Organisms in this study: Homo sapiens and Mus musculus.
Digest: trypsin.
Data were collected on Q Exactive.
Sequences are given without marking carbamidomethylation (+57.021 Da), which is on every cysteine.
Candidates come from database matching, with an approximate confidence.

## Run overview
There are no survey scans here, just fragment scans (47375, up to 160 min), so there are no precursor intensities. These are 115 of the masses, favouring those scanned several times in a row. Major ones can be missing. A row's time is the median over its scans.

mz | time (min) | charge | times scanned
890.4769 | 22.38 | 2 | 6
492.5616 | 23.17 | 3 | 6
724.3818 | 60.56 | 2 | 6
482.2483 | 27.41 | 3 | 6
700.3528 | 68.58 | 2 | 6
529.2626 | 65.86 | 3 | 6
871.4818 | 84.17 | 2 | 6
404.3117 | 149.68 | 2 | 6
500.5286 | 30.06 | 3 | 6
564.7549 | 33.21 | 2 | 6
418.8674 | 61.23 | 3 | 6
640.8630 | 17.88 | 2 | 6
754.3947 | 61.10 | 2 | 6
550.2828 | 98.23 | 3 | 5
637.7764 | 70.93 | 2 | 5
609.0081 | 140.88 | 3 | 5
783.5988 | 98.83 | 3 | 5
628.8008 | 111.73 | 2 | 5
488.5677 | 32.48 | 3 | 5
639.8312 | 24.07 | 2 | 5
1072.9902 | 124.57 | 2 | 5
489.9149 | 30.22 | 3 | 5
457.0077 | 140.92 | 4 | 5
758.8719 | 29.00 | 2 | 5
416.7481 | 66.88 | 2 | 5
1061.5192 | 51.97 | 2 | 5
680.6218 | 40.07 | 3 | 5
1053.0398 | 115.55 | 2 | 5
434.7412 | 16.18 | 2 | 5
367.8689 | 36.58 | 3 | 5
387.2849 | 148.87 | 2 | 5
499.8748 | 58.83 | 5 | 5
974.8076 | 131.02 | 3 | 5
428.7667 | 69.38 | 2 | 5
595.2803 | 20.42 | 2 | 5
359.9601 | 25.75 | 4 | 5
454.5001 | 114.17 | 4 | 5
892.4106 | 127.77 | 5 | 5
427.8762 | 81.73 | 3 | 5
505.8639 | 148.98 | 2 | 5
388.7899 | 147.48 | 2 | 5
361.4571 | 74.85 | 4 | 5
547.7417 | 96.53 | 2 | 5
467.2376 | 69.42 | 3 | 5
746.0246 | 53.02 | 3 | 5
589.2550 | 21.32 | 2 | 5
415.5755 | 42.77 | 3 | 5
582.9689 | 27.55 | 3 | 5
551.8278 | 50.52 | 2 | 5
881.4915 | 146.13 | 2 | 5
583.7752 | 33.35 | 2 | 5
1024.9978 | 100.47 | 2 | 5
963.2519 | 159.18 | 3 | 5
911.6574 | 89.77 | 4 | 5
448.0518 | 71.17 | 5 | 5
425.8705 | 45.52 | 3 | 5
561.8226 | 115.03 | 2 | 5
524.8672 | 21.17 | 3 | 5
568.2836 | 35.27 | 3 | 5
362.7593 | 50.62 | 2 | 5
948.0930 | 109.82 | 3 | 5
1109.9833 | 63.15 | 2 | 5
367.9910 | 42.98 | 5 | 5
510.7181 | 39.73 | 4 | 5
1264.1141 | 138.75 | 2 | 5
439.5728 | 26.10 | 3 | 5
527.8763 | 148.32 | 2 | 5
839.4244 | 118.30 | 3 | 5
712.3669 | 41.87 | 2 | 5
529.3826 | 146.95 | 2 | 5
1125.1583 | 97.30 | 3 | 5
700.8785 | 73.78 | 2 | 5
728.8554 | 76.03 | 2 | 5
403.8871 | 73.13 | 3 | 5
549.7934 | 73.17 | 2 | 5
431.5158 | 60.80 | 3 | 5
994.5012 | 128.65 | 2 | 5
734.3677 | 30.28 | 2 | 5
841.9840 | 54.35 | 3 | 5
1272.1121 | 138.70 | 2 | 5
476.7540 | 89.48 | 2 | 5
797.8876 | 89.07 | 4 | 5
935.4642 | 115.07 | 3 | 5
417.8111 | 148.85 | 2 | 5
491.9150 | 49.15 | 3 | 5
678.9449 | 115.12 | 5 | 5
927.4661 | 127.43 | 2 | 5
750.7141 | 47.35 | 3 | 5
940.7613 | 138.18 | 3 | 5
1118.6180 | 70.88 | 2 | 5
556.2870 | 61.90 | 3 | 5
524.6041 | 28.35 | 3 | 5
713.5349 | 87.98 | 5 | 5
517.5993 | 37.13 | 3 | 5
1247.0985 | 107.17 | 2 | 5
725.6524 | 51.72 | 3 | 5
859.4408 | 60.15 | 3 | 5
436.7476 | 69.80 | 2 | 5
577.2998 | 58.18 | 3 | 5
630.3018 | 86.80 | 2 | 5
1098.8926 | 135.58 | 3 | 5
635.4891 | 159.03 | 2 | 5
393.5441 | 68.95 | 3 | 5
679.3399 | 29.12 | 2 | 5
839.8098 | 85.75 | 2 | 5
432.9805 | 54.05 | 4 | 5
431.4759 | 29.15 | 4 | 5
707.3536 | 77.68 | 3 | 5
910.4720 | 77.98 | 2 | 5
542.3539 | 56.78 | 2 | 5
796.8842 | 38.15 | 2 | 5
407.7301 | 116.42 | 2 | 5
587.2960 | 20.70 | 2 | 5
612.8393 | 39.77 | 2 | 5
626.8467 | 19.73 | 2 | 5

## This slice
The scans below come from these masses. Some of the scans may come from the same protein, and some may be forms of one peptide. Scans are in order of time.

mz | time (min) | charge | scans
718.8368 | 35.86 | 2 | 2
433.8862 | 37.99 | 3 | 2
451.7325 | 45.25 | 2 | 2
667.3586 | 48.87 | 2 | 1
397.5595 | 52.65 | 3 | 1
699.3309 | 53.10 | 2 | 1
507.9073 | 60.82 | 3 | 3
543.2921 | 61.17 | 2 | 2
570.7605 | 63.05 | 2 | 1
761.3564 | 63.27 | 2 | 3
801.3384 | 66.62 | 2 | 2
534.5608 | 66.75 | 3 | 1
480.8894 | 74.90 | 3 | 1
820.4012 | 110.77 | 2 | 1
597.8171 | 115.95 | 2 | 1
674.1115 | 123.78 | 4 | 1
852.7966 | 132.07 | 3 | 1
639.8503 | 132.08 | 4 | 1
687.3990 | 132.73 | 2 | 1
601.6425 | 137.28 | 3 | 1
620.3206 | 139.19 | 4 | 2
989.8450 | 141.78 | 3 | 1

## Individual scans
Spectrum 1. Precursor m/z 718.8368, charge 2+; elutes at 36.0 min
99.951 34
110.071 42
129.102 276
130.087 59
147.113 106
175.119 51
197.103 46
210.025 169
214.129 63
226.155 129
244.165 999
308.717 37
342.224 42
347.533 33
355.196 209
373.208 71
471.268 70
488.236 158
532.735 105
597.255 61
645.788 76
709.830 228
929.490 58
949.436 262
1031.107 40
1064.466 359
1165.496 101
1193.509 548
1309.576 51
Peak identities: y1 = 147.11, y2 = 244.17, y3 = 373.21, y4 = 488.24, b2 = 214.13, b3 = 342.22, b4 = 471.27, b8 = 949.44, b9 = 1064.47, b9(2+) = 532.74, b10 = 1193.51, b10(2+) = 597.26, b11(2+) = 645.79, y1-H2O = 129.10, y1-NH3 = 130.09, y2-H2O = 226.16, y3-H2O = 355.20, b2-NH3 = 197.10, precursor-H2O(2+) = 709.83
Peptide matches: {"GRKESEFDDEPK": 0.99}
From: Thyroid hormone receptor-associated protein 3 (THRAP3, Q9Y2W1, Homo sapiens)

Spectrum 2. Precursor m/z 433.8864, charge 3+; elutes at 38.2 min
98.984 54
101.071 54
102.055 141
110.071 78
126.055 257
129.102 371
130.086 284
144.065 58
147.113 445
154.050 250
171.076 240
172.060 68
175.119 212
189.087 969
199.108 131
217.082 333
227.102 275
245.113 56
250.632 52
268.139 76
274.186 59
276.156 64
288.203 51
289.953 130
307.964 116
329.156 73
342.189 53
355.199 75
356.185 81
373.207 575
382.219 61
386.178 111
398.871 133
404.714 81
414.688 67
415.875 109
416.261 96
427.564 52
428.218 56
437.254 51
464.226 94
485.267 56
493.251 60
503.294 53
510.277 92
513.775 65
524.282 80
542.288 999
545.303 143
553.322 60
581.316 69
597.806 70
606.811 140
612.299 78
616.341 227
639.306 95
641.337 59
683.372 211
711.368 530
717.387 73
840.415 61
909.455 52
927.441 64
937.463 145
Peak identities: y1 = 147.11, y2 = 276.16, y3 = 373.21, y8(2+) = 485.27, y9(2+) = 513.78, y10(2+) = 542.29, y11(2+) = 606.81, b2 = 217.08, b8(2+) = 414.69, b9 = 927.44, b9(2+) = 464.23, y1-H2O = 129.10, y1-NH3 = 130.09, y3-H2O = 355.20, y3-NH3 = 356.19, y11-H2O(2+) = 597.81, a2 = 189.09, internal-PE-CO = 199.11, internal-PE = 227.10, imm E = 102.06, imm H = 110.07
Peptide matches: {"SEGGHRGFVPEK": 0.99}
From: Thyroid hormone receptor-associated protein 3 (THRAP3, Q9Y2W1, Homo sapiens)
Likely co-fragmented peptide: QRPQATAEQIR [z=3] - y1 = 175.12, y2 = 288.20, b3 = 382.22, y3 = 416.26, b4 = 510.28, y4 = 545.30, b5 = 581.32, y5 = 616.34, y6 = 717.39

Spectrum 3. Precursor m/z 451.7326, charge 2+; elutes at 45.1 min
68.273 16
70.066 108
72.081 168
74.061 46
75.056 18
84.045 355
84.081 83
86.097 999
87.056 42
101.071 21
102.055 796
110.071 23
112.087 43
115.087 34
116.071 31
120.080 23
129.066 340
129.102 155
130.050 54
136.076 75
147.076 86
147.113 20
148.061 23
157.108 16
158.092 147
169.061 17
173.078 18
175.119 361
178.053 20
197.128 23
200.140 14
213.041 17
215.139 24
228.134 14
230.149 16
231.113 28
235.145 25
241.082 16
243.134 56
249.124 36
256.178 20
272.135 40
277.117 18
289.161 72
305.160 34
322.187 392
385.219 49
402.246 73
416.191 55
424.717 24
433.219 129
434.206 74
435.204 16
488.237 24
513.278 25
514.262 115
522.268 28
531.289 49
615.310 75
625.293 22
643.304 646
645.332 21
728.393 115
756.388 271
Peak identities: y1 = 175.12, y2 = 289.16, y3 = 402.25, y4 = 531.29, b2 = 243.13, y1-H2O = 157.11, y1-NH3 = 158.09, y2-NH3 = 272.14, y3-NH3 = 385.22, y4-H2O = 513.28, y4-NH3 = 514.26, y5-NH3 = 643.30, a2 = 215.14, imm E-H2O = 84.05, imm L/I = 86.10, imm N = 87.06, imm E = 102.06, imm R-NH3 = 112.09
Peptide matches: {"LEEEINR": 0.30, "EIDRELQ": 0.20, "ELDRELQ": 0.20, "something else": 0.30}

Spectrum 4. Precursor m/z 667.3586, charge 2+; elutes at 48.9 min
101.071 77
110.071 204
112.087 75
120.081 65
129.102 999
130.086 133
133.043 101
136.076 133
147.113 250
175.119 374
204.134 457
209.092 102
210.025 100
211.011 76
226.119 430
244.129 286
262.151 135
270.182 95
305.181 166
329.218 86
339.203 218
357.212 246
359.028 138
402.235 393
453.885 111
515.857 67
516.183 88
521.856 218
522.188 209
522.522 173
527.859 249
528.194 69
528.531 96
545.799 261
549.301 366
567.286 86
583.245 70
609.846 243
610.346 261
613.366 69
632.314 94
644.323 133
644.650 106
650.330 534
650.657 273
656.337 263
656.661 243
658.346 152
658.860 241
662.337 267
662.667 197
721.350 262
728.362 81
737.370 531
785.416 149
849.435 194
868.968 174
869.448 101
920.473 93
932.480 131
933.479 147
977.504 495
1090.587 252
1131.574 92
Peak identities: y1 = 147.11, y2 = 204.13, y3 = 305.18, y4 = 402.24, y5 = 549.30, y7 = 721.35, y8 = 849.44, y9 = 920.47, y10 = 977.50, y11 = 1090.59, y11(2+) = 545.80, y12(2+) = 609.85, b2 = 244.13, b3 = 357.21, b6 = 613.37, b8 = 785.42, b9 = 932.48, y1-H2O = 129.10, y1-NH3 = 130.09, b2-H2O = 226.12, b3-H2O = 339.20, a3 = 329.22, precursor-H2O(2+) = 658.35, imm F = 120.08, y12(2+) M+1 = 610.35, b9 M+1 = 933.48
Peptide matches: {"DKLGAKGDFPTGK": 0.99}
From: Thyroid hormone receptor-associated protein 3 (THRAP3, Q9Y2W1, Homo sapiens)

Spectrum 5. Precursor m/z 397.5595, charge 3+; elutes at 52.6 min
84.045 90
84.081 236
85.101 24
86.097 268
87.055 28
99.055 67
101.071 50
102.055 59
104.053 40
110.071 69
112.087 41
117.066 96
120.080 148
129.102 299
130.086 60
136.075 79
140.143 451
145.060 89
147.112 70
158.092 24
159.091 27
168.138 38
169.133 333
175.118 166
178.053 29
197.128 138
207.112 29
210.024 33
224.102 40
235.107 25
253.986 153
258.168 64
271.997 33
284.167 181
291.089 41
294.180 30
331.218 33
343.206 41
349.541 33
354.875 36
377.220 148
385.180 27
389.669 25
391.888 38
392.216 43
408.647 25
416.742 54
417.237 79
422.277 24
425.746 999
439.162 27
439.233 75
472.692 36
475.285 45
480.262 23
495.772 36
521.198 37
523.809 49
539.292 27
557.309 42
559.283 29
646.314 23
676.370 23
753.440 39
Peak identities: y1 = 175.12, y2 = 331.22, y4 = 557.31, y6 = 753.44, y6(2+) = 377.22, y7(2+) = 425.75, y8(2+) = 475.29, y9(2+) = 523.81, y9(3+) = 349.54, b2 = 145.06, y1-NH3 = 158.09, y7-H2O(2+) = 416.74, y7-NH3(2+) = 417.24, b3-H2O = 224.10, a2 = 117.07, internal-PVP = 294.18, internal-PPVPER = 676.37, imm E-H2O = 84.05, imm E = 102.06, imm R-NH3 = 112.09
Peptide matches: {"GSPVPPVPERR": 0.99}
From: Protein FAM83H (FAM83H, Q6ZRV2, Homo sapiens)

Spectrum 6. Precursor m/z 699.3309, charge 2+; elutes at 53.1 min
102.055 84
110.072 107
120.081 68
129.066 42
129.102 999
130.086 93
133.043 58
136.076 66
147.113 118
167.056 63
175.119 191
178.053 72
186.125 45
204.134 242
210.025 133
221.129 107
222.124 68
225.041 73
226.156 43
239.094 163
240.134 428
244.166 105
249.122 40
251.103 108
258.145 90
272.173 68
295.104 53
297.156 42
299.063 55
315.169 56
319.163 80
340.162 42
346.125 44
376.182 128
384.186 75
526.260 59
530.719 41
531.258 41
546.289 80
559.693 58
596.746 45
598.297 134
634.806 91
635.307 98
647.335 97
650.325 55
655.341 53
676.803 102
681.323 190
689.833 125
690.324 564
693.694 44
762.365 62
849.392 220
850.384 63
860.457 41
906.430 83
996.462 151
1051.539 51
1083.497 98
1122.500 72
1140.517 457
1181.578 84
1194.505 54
Peak identities: y1 = 147.11, y2 = 204.13, y3 = 319.16, y4 = 376.18, y6 = 546.29, y7 = 647.34, y8 = 762.37, y9 = 849.39, y10 = 996.46, y11 = 1083.50, y12 = 1140.52, y13(2+) = 634.81, b2 = 258.15, b3 = 315.17, y1-H2O = 129.10, y1-NH3 = 130.09, y2-H2O = 186.13, y12-H2O = 1122.50, b2-H2O = 240.13, b3-H2O = 297.16, b4-H2O = 384.19, b5-H2O = 531.26, a1 = 102.06, precursor-H2O(2+) = 690.32, imm F = 120.08, y13(2+) M+1 = 635.31
Peptide matches: {"EKGSFSDTGLGDGK": 0.99}
From: Thyroid hormone receptor-associated protein 3 (THRAP3, Q9Y2W1, Homo sapiens)

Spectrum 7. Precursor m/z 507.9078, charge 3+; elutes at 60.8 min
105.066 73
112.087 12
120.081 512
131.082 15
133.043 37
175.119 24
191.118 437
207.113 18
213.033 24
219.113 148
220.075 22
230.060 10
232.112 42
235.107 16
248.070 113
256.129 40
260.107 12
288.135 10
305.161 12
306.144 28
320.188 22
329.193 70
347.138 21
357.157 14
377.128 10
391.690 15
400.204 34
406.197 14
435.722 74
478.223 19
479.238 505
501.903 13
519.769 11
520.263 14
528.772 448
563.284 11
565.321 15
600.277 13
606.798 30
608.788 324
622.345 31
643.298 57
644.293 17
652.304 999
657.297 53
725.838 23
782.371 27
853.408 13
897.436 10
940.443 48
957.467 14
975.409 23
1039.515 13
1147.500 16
Peak identities: y1 = 175.12, y3 = 329.19, y6(2+) = 320.19, y7(2+) = 400.20, y8(2+) = 435.72, y9 = 957.47, y9(2+) = 479.24, y10(2+) = 528.77, y11(2+) = 608.79, y11(3+) = 406.20, y12(2+) = 652.30, y13(2+) = 725.84, b2 = 219.11, b3 = 306.14, y5-NH3 = 565.32, y6-NH3 = 622.35, y7-NH3 = 782.37, y7-NH3(2+) = 391.69, y8-NH3 = 853.41, y9-NH3 = 940.44, y10-NH3 = 1039.52, y10-H2O(2+) = 519.77, y10-NH3(2+) = 520.26, y11-NH3(2+) = 600.28, y12-H2O(2+) = 643.30, b3-H2O = 288.14, a2 = 191.12, precursor-H2O(3+) = 501.90, internal-FS-CO = 207.11, internal-SC-CO = 220.08, internal-SC-H2O = 230.06, internal-CV-CO = 232.11, internal-FS = 235.11, internal-SC = 248.07, internal-CV = 260.11, internal-SCV = 347.14, imm R-NH3 = 112.09, imm F = 120.08, imm C(cam) = 133.04
Peptide matches: {"AFSCVSACGPRPGR": 0.99}

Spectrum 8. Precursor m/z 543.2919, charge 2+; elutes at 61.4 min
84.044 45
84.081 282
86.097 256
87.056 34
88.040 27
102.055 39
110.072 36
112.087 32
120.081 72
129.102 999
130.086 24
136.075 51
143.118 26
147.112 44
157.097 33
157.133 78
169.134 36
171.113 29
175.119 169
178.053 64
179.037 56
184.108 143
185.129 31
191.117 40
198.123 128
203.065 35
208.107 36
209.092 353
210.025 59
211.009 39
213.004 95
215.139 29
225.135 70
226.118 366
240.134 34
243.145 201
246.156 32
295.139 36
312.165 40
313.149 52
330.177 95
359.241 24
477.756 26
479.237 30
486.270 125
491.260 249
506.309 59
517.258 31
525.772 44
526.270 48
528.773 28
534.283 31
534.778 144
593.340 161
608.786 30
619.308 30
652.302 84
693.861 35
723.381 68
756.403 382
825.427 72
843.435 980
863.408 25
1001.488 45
Peak identities: y1 = 175.12, y2 = 246.16, y3 = 359.24, y4 = 506.31, y5 = 593.34, y6 = 756.40, y7 = 843.44, y8(2+) = 486.27, b2 = 243.15, b3 = 330.18, y7-H2O = 825.43, y8-NH3(2+) = 477.76, b2-H2O = 225.14, b2-NH3 = 226.12, b3-H2O = 312.17, b3-NH3 = 313.15, a1 = 87.06, precursor-H2O(2+) = 534.28, precursor-NH3(2+) = 534.78, internal-IA-CO = 157.13, internal-IA = 185.13, imm K-NH3 = 84.08, imm L/I = 86.10, imm R-NH3 = 112.09, imm F = 120.08, imm Y = 136.08
Peptide matches: {"NKSYSFIAR": 0.99}
From: Calcium homeostasis endoplasmic reticulum protein (CHERP, Q8IWX8, Homo sapiens)

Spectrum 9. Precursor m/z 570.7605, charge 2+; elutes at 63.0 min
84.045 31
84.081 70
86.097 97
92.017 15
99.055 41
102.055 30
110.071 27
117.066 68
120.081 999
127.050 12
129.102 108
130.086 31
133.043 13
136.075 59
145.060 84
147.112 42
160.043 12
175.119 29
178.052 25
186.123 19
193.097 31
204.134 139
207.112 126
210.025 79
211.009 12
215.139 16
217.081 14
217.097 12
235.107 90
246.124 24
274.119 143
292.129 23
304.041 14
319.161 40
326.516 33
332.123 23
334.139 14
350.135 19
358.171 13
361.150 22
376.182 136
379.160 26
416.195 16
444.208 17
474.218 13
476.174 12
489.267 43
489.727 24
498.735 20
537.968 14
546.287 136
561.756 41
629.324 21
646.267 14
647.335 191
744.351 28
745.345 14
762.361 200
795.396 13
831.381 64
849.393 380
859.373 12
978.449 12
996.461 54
Against scan 6, this peptide measures about 257.14 Da lighter. Shared peaks include scan 6's y2, y3, y4, y6, y7, y8, y9 and y10.
Peak identities: y1 = 147.11, y2 = 204.13, y3 = 319.16, y4 = 376.18, y5 = 489.27, y6 = 546.29, y7 = 647.34, y8 = 762.36, y9 = 849.39, y10 = 996.46, y10(2+) = 498.74, b2 = 145.06, b3 = 292.13, b4 = 379.16, y1-H2O = 129.10, y1-NH3 = 130.09, y2-H2O = 186.12, y4-H2O = 358.17, y7-H2O = 629.32, y8-H2O = 744.35, y9-H2O = 831.38, y9-H2O(2+) = 416.20, y10-H2O = 978.45, y10-H2O(2+) = 489.73, b2-H2O = 127.05, b3-H2O = 274.12, b4-H2O = 361.15, b5-H2O = 476.17, a2 = 117.07, precursor-H2O(2+) = 561.76, internal-SF-CO = 207.11, internal-DT = 217.08, internal-SF-H2O = 217.10, internal-SF = 235.11, internal-FSD-H2O = 332.12, internal-FSD = 350.14, imm K-NH3 = 84.08, imm L/I = 86.10, imm F = 120.08
Peptide matches: {"GSFSDTGLGDGK": 0.99}
From: Thyroid hormone receptor-associated protein 3 (THRAP3, Q9Y2W1, Homo sapiens)

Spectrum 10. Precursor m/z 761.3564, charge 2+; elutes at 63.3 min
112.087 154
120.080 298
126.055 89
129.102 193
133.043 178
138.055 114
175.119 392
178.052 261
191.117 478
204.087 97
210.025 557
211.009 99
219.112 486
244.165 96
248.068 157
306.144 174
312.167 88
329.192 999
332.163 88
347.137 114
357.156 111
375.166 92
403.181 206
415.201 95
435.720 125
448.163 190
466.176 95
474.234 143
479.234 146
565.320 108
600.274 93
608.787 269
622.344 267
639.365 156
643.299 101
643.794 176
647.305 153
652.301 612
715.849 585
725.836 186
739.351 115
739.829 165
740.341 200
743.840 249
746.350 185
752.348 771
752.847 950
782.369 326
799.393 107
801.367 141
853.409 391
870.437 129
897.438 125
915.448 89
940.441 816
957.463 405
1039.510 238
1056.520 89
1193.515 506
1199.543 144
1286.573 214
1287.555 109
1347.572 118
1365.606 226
The same neutral mass as scan 7, in a different charge state, but 2 min later. Recurring here: that scan's y1, y3, y8(2+), y9, y9(2+), y11(2+), y12(2+) and y13(2+).
Peak identities: y1 = 175.12, y3 = 329.19, y6 = 639.37, y7 = 799.39, y8 = 870.44, y8(2+) = 435.72, y9 = 957.46, y9(2+) = 479.23, y10 = 1056.52, y11(2+) = 608.79, y12(2+) = 652.30, y13(2+) = 725.84, b2 = 219.11, b3 = 306.14, b4 = 466.18, b11 = 1193.52, b13 = 1347.57, y3-NH3 = 312.17, y5-NH3 = 565.32, y6-NH3 = 622.34, y7-NH3 = 782.37, y8-NH3 = 853.41, y9-NH3 = 940.44, y10-NH3 = 1039.51, y11-NH3 = 1199.54, y11-NH3(2+) = 600.27, y12-NH3 = 1286.57, y12-H2O(2+) = 643.30, y12-NH3(2+) = 643.79, b4-H2O = 448.16, a2 = 191.12, precursor-H2O(2+) = 752.35, precursor-NH3(2+) = 752.85, internal-SC = 248.07, internal-SCV = 347.14, imm R-NH3 = 112.09, imm F = 120.08, imm C(cam) = 133.04
Peptide matches: {"AFSCVSACGPRPGR": 0.99}

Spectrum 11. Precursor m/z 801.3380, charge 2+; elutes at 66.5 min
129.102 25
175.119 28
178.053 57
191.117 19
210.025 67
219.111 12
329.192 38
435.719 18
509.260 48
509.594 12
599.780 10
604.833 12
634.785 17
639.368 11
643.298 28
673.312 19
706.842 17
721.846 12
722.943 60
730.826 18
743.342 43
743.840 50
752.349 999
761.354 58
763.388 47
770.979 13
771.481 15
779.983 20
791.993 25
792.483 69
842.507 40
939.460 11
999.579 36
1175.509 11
Relative to scan 7, this peptide measures about 79.96 Da heavier. The peaks in common include that scan's b2, y1, y3 and y8(2+).
Peak identities: y1 = 175.12, y3 = 329.19, y6 = 639.37, y8(2+) = 435.72, b2 = 219.11, y9-H3PO4 = 939.46, y11-H3PO4(2+) = 599.78, y12-H3PO4(2+) = 643.30, b11-H3PO4 = 1175.51, a2 = 191.12, precursor-H3PO4(2+) = 752.35
Peptide matches: {"AFSCVS(ph)ACGPRPGR": 0.90}

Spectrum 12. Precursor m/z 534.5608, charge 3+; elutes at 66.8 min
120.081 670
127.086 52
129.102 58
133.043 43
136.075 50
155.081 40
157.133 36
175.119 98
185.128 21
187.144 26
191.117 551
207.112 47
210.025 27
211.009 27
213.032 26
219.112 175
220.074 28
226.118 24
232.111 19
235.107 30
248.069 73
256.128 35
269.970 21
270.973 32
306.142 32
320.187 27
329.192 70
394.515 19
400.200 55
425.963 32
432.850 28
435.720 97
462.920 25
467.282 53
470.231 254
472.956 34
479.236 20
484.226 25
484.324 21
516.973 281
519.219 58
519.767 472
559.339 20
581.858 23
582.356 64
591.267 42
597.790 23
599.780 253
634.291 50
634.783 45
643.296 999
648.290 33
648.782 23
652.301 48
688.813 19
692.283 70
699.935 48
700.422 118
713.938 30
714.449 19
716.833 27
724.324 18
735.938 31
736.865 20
Same neutral mass as scan 11, at another charge and at about the same time. Recurring here: scan 11's b2, y1, y3 and y8(2+).
Peak identities: y1 = 175.12, y3 = 329.19, y6(2+) = 320.19, y7(2+) = 400.20, y8(2+) = 435.72, y9(2+) = 519.22, y11(3+) = 432.85, y12(2+) = 692.28, b2 = 219.11, b3 = 306.14, y4-H2O = 467.28, y9-H3PO4(2+) = 470.23, y10-H3PO4(2+) = 519.77, y11-H3PO4(2+) = 599.78, y12-H3PO4(2+) = 643.30, y13-H3PO4(2+) = 716.83, a2 = 191.12, internal-GP-CO = 127.09, internal-GP = 155.08, internal-FS-CO = 207.11, internal-SC-CO = 220.07, internal-FS = 235.11, internal-SC = 248.07, imm F = 120.08, imm C(cam) = 133.04
Peptide matches: {"AFSCVS(ph)ACGPRPGR": 0.99}

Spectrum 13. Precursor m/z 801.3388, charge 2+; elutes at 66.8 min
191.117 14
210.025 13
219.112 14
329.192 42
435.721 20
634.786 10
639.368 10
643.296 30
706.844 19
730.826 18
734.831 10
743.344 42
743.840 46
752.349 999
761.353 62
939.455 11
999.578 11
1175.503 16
The same precursor as scan 11 and at about the same time. The peaks in common include scan 11's b2, y3, y6 and y8(2+).
Peak identities: y3 = 329.19, y6 = 639.37, y8(2+) = 435.72, b2 = 219.11, y9-H3PO4 = 939.46, y12-H3PO4(2+) = 643.30, b11-H3PO4 = 1175.50, a2 = 191.12, precursor-H3PO4(2+) = 752.35
Peptide matches: {"AFSCVS(ph)ACGPRPGR": 0.75, "AFS(ph)CVSACGPRPGR": 0.15}
The fragments leave the site open.

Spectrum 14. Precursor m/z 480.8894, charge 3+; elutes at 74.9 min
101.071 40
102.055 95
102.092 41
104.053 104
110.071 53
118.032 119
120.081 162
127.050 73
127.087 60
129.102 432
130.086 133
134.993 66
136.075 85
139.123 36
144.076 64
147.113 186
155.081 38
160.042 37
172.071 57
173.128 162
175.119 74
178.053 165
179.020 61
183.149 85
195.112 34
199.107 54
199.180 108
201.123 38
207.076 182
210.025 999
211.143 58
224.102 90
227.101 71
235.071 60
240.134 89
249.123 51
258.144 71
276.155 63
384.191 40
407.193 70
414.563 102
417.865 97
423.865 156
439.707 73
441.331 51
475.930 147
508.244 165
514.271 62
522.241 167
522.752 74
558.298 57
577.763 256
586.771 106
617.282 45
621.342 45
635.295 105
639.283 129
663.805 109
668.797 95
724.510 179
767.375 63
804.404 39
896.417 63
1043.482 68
Peak identities: y1 = 147.11, y2 = 276.16, y3 = 407.19, y4 = 508.24, y5 = 639.28, y6 = 767.38, y6(2+) = 384.19, y7 = 896.42, y8 = 1043.48, y8(2+) = 522.24, y9(2+) = 586.77, y10(2+) = 635.30, y10(3+) = 423.87, y11(2+) = 663.81, b2 = 172.07, y1-H2O = 129.10, y1-NH3 = 130.09, y2-H2O = 258.14, y7-H2O(2+) = 439.71, y9-H2O(2+) = 577.76, a2 = 144.08, imm E = 102.06, imm M = 104.05, imm F = 120.08
Peptide matches: {"NGPEFEKMTMEK": 0.99}
From: Calcium homeostasis endoplasmic reticulum protein (CHERP, Q8IWX8, Homo sapiens)

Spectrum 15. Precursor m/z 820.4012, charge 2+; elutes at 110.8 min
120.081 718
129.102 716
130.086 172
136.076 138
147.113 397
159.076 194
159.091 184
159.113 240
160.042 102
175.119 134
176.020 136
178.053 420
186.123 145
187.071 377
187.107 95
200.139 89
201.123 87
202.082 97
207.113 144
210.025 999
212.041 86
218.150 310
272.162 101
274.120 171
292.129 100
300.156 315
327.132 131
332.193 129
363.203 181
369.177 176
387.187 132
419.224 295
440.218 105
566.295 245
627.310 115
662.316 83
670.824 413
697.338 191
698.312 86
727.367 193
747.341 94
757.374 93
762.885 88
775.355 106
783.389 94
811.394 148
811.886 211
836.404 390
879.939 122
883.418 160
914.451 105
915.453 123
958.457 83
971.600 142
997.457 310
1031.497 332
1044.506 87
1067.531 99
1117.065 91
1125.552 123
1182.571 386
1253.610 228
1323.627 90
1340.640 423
Peak identities: y1 = 147.11, y2 = 218.15, y3 = 332.19, y4 = 419.22, y5 = 566.30, y6 = 697.34, y7 = 883.42, y8 = 997.46, y9 = 1125.55, y10 = 1182.57, y11 = 1253.61, y11(2+) = 627.31, y12 = 1340.64, y12(2+) = 670.82, y13(2+) = 727.37, y14(2+) = 762.89, b2 = 187.07, b3 = 300.16, b4 = 387.19, b14(2+) = 747.34, y1-H2O = 129.10, y1-NH3 = 130.09, y2-H2O = 200.14, y2-NH3 = 201.12, y12-NH3(2+) = 662.32, b4-H2O = 369.18, b5-H2O = 440.22, a2 = 159.08, a3 = 272.16, precursor-H2O(2+) = 811.39, precursor-NH3(2+) = 811.89, internal-GK = 186.12, internal-SN = 202.08, imm F = 120.08, imm W = 159.09
Peptide matches: {"DAISAGKNWMFSNAK": 0.99}
From: Calcium homeostasis endoplasmic reticulum protein (CHERP, Q8IWX8, Homo sapiens)

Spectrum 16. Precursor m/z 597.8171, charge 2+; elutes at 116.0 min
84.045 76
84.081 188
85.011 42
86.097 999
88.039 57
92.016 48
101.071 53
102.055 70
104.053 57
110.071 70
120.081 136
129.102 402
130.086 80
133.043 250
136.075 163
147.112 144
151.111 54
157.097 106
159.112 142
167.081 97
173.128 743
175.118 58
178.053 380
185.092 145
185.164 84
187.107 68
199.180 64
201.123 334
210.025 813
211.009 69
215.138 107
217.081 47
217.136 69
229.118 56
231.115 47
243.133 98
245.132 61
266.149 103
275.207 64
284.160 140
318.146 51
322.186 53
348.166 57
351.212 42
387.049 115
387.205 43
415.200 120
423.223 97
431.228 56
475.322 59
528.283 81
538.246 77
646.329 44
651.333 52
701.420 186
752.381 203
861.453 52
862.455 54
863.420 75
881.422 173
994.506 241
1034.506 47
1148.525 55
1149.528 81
Peak identities: y1 = 147.11, y3 = 423.22, y6 = 752.38, y7 = 881.42, y8 = 994.51, b2 = 201.12, y1-H2O = 129.10, y1-NH3 = 130.09, y7-H2O = 863.42, a2 = 173.13, imm E-H2O = 84.05, imm K-NH3 = 84.08, imm L/I = 86.10, imm E = 102.06, imm F = 120.08
Peptide matches: {"SLLEELSFQ(deam)K": 0.98}
From: Centriolin (CNTRL, Q7Z7A1, Homo sapiens)

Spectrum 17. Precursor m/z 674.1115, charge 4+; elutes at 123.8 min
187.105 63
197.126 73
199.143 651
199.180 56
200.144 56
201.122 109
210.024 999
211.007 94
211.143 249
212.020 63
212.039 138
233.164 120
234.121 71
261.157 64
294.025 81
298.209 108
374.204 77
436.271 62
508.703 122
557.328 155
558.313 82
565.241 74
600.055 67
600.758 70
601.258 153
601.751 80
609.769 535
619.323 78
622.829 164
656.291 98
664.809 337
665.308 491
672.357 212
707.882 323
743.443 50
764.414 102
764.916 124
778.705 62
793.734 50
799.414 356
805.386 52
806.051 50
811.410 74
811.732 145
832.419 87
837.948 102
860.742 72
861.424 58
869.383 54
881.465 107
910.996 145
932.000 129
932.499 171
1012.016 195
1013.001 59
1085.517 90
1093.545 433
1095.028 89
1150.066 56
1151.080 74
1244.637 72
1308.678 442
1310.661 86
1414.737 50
Peak identities: y6 = 743.44, y7(2+) = 436.27, y9(2+) = 558.31, y10 = 1244.64, y10(2+) = 622.83, y11(2+) = 672.36, y12 = 1414.74, y12(2+) = 707.88, y13(2+) = 764.41, y14(2+) = 837.95, y15(2+) = 881.47, y16(2+) = 932.00, y17(2+) = 1012.02, y18(2+) = 1093.55, y19(2+) = 1150.07, y20(3+) = 799.41, y21(3+) = 832.42, b2 = 199.14, b3 = 298.21, b8 = 932.50, b19-H2O(2+) = 1095.03, internal-PIY = 374.20, y13(2+) M+1 = 764.92
Peptide matches: {"VVVPIYCTSFLAVEEDKQQKIAR": 0.99}
From: Calcium homeostasis endoplasmic reticulum protein (CHERP, Q8IWX8, Homo sapiens)

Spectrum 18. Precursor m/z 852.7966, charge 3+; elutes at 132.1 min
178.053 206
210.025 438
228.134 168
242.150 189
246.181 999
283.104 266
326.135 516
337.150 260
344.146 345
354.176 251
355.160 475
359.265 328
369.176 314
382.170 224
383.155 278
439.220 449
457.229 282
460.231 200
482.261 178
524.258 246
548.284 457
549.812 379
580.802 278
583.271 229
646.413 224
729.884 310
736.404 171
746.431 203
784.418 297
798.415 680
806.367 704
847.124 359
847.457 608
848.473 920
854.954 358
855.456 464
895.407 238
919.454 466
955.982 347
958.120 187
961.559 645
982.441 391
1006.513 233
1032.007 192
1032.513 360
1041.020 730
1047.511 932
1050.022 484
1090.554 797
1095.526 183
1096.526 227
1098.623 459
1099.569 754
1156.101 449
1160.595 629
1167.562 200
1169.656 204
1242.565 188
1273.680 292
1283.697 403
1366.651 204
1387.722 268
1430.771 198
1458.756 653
Peak identities: y2 = 246.18, y3 = 359.27, y6 = 646.41, y8 = 848.47, y9 = 961.56, y10 = 1098.62, y10(2+) = 549.81, y11 = 1169.66, y12 = 1283.70, b4 = 548.28, b6 = 806.37, b7 = 919.45, b7(2+) = 460.23, b8 = 1047.51, b8(2+) = 524.26, b9 = 1160.60, b9(2+) = 580.80, b10 = 1273.68, b11 = 1387.72, b12 = 1458.76, b12(2+) = 729.88, b13(2+) = 798.42, b14(2+) = 854.95, b16(2+) = 955.98, b17(2+) = 1006.51, b18(2+) = 1050.02, b20(2+) = 1156.10, y14-H2O(2+) = 746.43, b18-H2O(2+) = 1041.02, b19-H2O(2+) = 1090.55, a12 = 1430.77, precursor-NH3(3+) = 847.12, internal-LN = 228.13, internal-IQ = 242.15, precursor-NH3(3+) M+1 = 847.46, b14(2+) M+1 = 855.46
Peptide matches: {"RLYDEEIQILNAHISDTSVIVK": 0.99}

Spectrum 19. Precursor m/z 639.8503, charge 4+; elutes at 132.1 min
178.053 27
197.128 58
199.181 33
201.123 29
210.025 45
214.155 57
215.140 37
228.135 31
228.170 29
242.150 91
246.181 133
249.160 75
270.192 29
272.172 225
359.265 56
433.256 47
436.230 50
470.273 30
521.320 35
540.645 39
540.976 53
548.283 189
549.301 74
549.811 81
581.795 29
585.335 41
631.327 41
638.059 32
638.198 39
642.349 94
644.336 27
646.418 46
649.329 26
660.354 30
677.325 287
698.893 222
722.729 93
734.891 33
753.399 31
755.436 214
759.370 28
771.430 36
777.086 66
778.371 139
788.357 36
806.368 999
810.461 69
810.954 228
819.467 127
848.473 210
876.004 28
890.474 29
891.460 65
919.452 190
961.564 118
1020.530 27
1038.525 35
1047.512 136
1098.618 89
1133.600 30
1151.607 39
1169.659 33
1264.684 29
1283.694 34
Same neutral mass as scan 18, at another charge and at about the same time. The peaks in common include scan 18's y3, y6, y8, y9, y10, y10(2+), y11 and y12.
Peak identities: y2 = 246.18, y3 = 359.27, y6 = 646.42, y8 = 848.47, y9 = 961.56, y10 = 1098.62, y10(2+) = 549.81, y11 = 1169.66, y11(2+) = 585.34, y12 = 1283.69, y12(2+) = 642.35, y13(2+) = 698.89, y14(2+) = 755.44, y15(2+) = 819.47, y16(2+) = 876.00, b2 = 270.19, b3 = 433.26, b4 = 548.28, b5 = 677.33, b6 = 806.37, b7 = 919.45, b8 = 1047.51, y2-H2O = 228.17, y15-H2O(2+) = 810.46, y15-NH3(2+) = 810.95, b6-H2O = 788.36, a5 = 649.33, a6 = 778.37, a7 = 891.46, internal-IS = 201.12, internal-IQ-CO = 214.16, internal-LN = 228.14, internal-IQ = 242.15, internal-LNAH = 436.23
Peptide matches: {"RLYDEEIQILNAHISDTSVIVK": 0.99}

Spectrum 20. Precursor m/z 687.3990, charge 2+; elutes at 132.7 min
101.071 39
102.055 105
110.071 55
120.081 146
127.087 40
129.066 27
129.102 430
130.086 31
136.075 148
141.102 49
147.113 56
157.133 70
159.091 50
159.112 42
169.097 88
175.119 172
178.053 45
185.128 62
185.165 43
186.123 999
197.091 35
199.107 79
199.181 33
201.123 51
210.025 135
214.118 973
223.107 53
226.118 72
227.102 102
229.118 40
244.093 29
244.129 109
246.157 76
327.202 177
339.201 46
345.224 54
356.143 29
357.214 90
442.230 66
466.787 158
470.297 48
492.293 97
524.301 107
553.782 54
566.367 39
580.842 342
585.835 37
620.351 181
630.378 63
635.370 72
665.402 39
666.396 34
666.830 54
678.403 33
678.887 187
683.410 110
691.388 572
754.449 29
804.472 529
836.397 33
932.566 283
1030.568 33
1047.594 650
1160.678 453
Peak identities: y1 = 175.12, y2 = 246.16, y3 = 345.22, y4 = 492.29, y5 = 620.35, y6 = 691.39, y7 = 804.47, y8 = 932.57, y8(2+) = 466.79, y9 = 1047.59, y9(2+) = 524.30, y10 = 1160.68, y10(2+) = 580.84, y11(2+) = 630.38, b2 = 214.12, b3 = 327.20, b4 = 442.23, b6 = 683.41, b7 = 754.45, y9-NH3 = 1030.57, b2-NH3 = 197.09, b6-H2O = 665.40, a2 = 186.12, precursor-NH3(2+) = 678.89, internal-LA-CO = 157.13, internal-LA = 185.13, internal-ID-CO = 201.12, internal-ID = 229.12, internal-DK = 244.13, internal-IDK = 357.21, internal-IDKL = 470.30, imm Q = 101.07, imm F = 120.08
Peptide matches: {"NVIDKLAQFVAR": 0.99}
From: Calcium homeostasis endoplasmic reticulum protein (CHERP, Q8IWX8, Homo sapiens)

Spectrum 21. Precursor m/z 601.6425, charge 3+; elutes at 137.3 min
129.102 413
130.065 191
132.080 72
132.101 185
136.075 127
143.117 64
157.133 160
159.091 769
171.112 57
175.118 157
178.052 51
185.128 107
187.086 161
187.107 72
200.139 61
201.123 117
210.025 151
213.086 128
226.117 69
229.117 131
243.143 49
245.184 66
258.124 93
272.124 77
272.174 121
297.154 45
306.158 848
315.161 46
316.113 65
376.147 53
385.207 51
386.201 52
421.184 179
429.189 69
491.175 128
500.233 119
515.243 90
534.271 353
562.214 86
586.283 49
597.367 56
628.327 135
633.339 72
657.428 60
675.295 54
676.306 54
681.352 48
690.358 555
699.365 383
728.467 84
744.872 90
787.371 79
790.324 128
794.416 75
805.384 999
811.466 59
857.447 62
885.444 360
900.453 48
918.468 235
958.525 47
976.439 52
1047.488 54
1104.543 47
Peak identities: y1 = 175.12, y2 = 306.16, y3 = 421.18, y4 = 534.27, y5 = 633.34, y6 = 690.36, y7 = 805.38, y8 = 918.47, y9 = 1104.54, y13(2+) = 744.87, b2 = 200.14, b3 = 315.16, b4 = 386.20, b5 = 515.24, b5(2+) = 258.12, b6 = 628.33, b7 = 699.37, b8 = 885.44, y7-H2O = 787.37, y8-H2O = 900.45, b3-H2O = 297.15, b7-H2O = 681.35, a8 = 857.45, internal-LA-CO = 157.13, internal-LA = 185.13, internal-ID-CO = 201.12, internal-ID = 229.12, internal-DGV = 272.12, internal-DAE = 316.11, internal-AELA = 385.21, imm W = 159.09
Peptide matches: {"AKDAELAWIDGVLDMR": 0.99}
From: Cleavage and polyadenylation specificity factor subunit 2 (CPSF2, Q9P2I0, Homo sapiens)

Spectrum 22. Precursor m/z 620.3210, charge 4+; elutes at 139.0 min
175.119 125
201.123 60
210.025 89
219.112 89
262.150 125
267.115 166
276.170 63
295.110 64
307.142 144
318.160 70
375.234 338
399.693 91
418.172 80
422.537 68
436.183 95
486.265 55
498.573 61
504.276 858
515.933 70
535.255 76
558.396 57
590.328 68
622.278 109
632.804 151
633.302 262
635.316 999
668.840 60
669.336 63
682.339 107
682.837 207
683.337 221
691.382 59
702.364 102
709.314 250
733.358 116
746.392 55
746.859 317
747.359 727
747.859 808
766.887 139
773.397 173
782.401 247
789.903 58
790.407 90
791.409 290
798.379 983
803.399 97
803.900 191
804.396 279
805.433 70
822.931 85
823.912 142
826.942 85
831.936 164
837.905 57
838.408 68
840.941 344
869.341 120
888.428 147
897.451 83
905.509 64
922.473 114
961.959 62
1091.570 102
Peak identities: y6 = 669.34, y15(2+) = 791.41, b6 = 683.34, b7 = 782.40, b8 = 897.45, b10-H2O = 1091.57
Peptide matches: {"VLQNNNVDLVNIGSTDIVDGNHK": 0.60, "something else": 0.40}
From: Dystrophin (DMD, P11532, Homo sapiens), if the peptide is right
Likely co-fragmented peptide: HRVLNDRDEEVELCSSVECK [z=4] - y2 = 307.14, y3 = 436.18, y5 = 622.28, y6 = 709.31, y7 = 869.34

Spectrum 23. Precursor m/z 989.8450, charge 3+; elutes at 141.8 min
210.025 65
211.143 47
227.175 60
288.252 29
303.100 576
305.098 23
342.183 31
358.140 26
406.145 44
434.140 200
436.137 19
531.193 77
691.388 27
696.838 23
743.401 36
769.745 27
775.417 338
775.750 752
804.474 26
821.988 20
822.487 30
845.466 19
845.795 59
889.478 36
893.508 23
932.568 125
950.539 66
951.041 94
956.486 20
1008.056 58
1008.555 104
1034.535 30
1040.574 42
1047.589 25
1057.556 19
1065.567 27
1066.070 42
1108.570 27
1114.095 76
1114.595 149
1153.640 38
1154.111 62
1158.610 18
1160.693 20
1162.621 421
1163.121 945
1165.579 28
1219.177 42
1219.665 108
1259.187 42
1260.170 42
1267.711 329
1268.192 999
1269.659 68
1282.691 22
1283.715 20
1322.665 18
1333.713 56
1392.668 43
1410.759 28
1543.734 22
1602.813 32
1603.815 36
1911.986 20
Relative to scan 20, this peptide measures about 1593.73 Da heavier. The peaks in common include that scan's y6, y7, y8 and y9.
Peak identities: y6 = 691.39, y7 = 804.47, y8 = 932.57, y9 = 1047.59, y14(2+) = 821.99, y16(2+) = 950.54, y17(2+) = 1008.06, y18(2+) = 1065.57, y19(2+) = 1114.10, y20(2+) = 1162.62, y21(2+) = 1219.18, y22(3+) = 845.47, b2 = 303.10, b3 = 434.14, b4 = 531.19, y20-NH3(2+) = 1154.11, y22-NH3(2+) = 1259.19, b20-H2O(2+) = 1165.58, a3 = 406.15, internal-MPL = 342.18, internal-EMP = 358.14, y14(2+) M+1 = 822.49, y16(2+) M+1 = 951.04, y17(2+) M+1 = 1008.56, y18(2+) M+1 = 1066.07, y19(2+) M+1 = 1114.60, y20(2+) M+1 = 1163.12
Peptide matches: {"(ac)-MEMPLPPDDQELRNVIDKLAQFVAR": 0.99}
From: Calcium homeostasis endoplasmic reticulum protein (CHERP, Q8IWX8, Homo sapiens)

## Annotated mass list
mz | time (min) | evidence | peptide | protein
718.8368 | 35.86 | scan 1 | GRKESEFDDEPK | THRAP3
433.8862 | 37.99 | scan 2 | SEGGHRGFVPEK | THRAP3
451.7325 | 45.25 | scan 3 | LEEEINR (only a guess) | -
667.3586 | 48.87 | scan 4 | DKLGAKGDFPTGK | THRAP3
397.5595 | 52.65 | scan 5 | GSPVPPVPERR | FAM83H
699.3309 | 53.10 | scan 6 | EKGSFSDTGLGDGK | THRAP3
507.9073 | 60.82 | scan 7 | AFSCVSACGPRPGR | -
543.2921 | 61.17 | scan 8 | NKSYSFIAR | CHERP
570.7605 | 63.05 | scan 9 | GSFSDTGLGDGK | THRAP3
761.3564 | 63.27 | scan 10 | AFSCVSACGPRPGR | -
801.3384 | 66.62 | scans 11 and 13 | AFSCVS(ph)ACGPRPGR | -
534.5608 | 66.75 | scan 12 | AFSCVS(ph)ACGPRPGR | -
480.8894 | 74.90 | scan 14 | NGPEFEKMTMEK | CHERP
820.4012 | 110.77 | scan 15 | DAISAGKNWMFSNAK | CHERP
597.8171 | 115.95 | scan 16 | SLLEELSFQ(deam)K | CNTRL
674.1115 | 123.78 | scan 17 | VVVPIYCTSFLAVEEDKQQKIAR | CHERP
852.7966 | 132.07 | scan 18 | RLYDEEIQILNAHISDTSVIVK | -
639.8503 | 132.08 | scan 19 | RLYDEEIQILNAHISDTSVIVK | -
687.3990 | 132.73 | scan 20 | NVIDKLAQFVAR | CHERP
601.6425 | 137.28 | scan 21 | AKDAELAWIDGVLDMR | CPSF2
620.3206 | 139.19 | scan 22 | VLQNNNVDLVNIGSTDIVDGNHK (uncertain) | DMD, if the peptide is right
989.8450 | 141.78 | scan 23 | (ac)-MEMPLPPDDQELRNVIDKLAQFVAR | CHERP

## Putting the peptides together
- Scans 1, 2, 4, 6 and 9: 5 peptides of Thyroid hormone receptor-associated protein 3 (THRAP3, Q9Y2W1, Homo sapiens). These scans cover residues 374-387, 440-451, 508-519 and 546-558 of its 955 residues.
- Scans 8, 14, 15, 17, 20 and 23: 6 peptides of Calcium homeostasis endoplasmic reticulum protein (CHERP, Q8IWX8, Homo sapiens). These scans cover residues 1-37, 171-185, 240-262 and 900-908 of its 916 residues.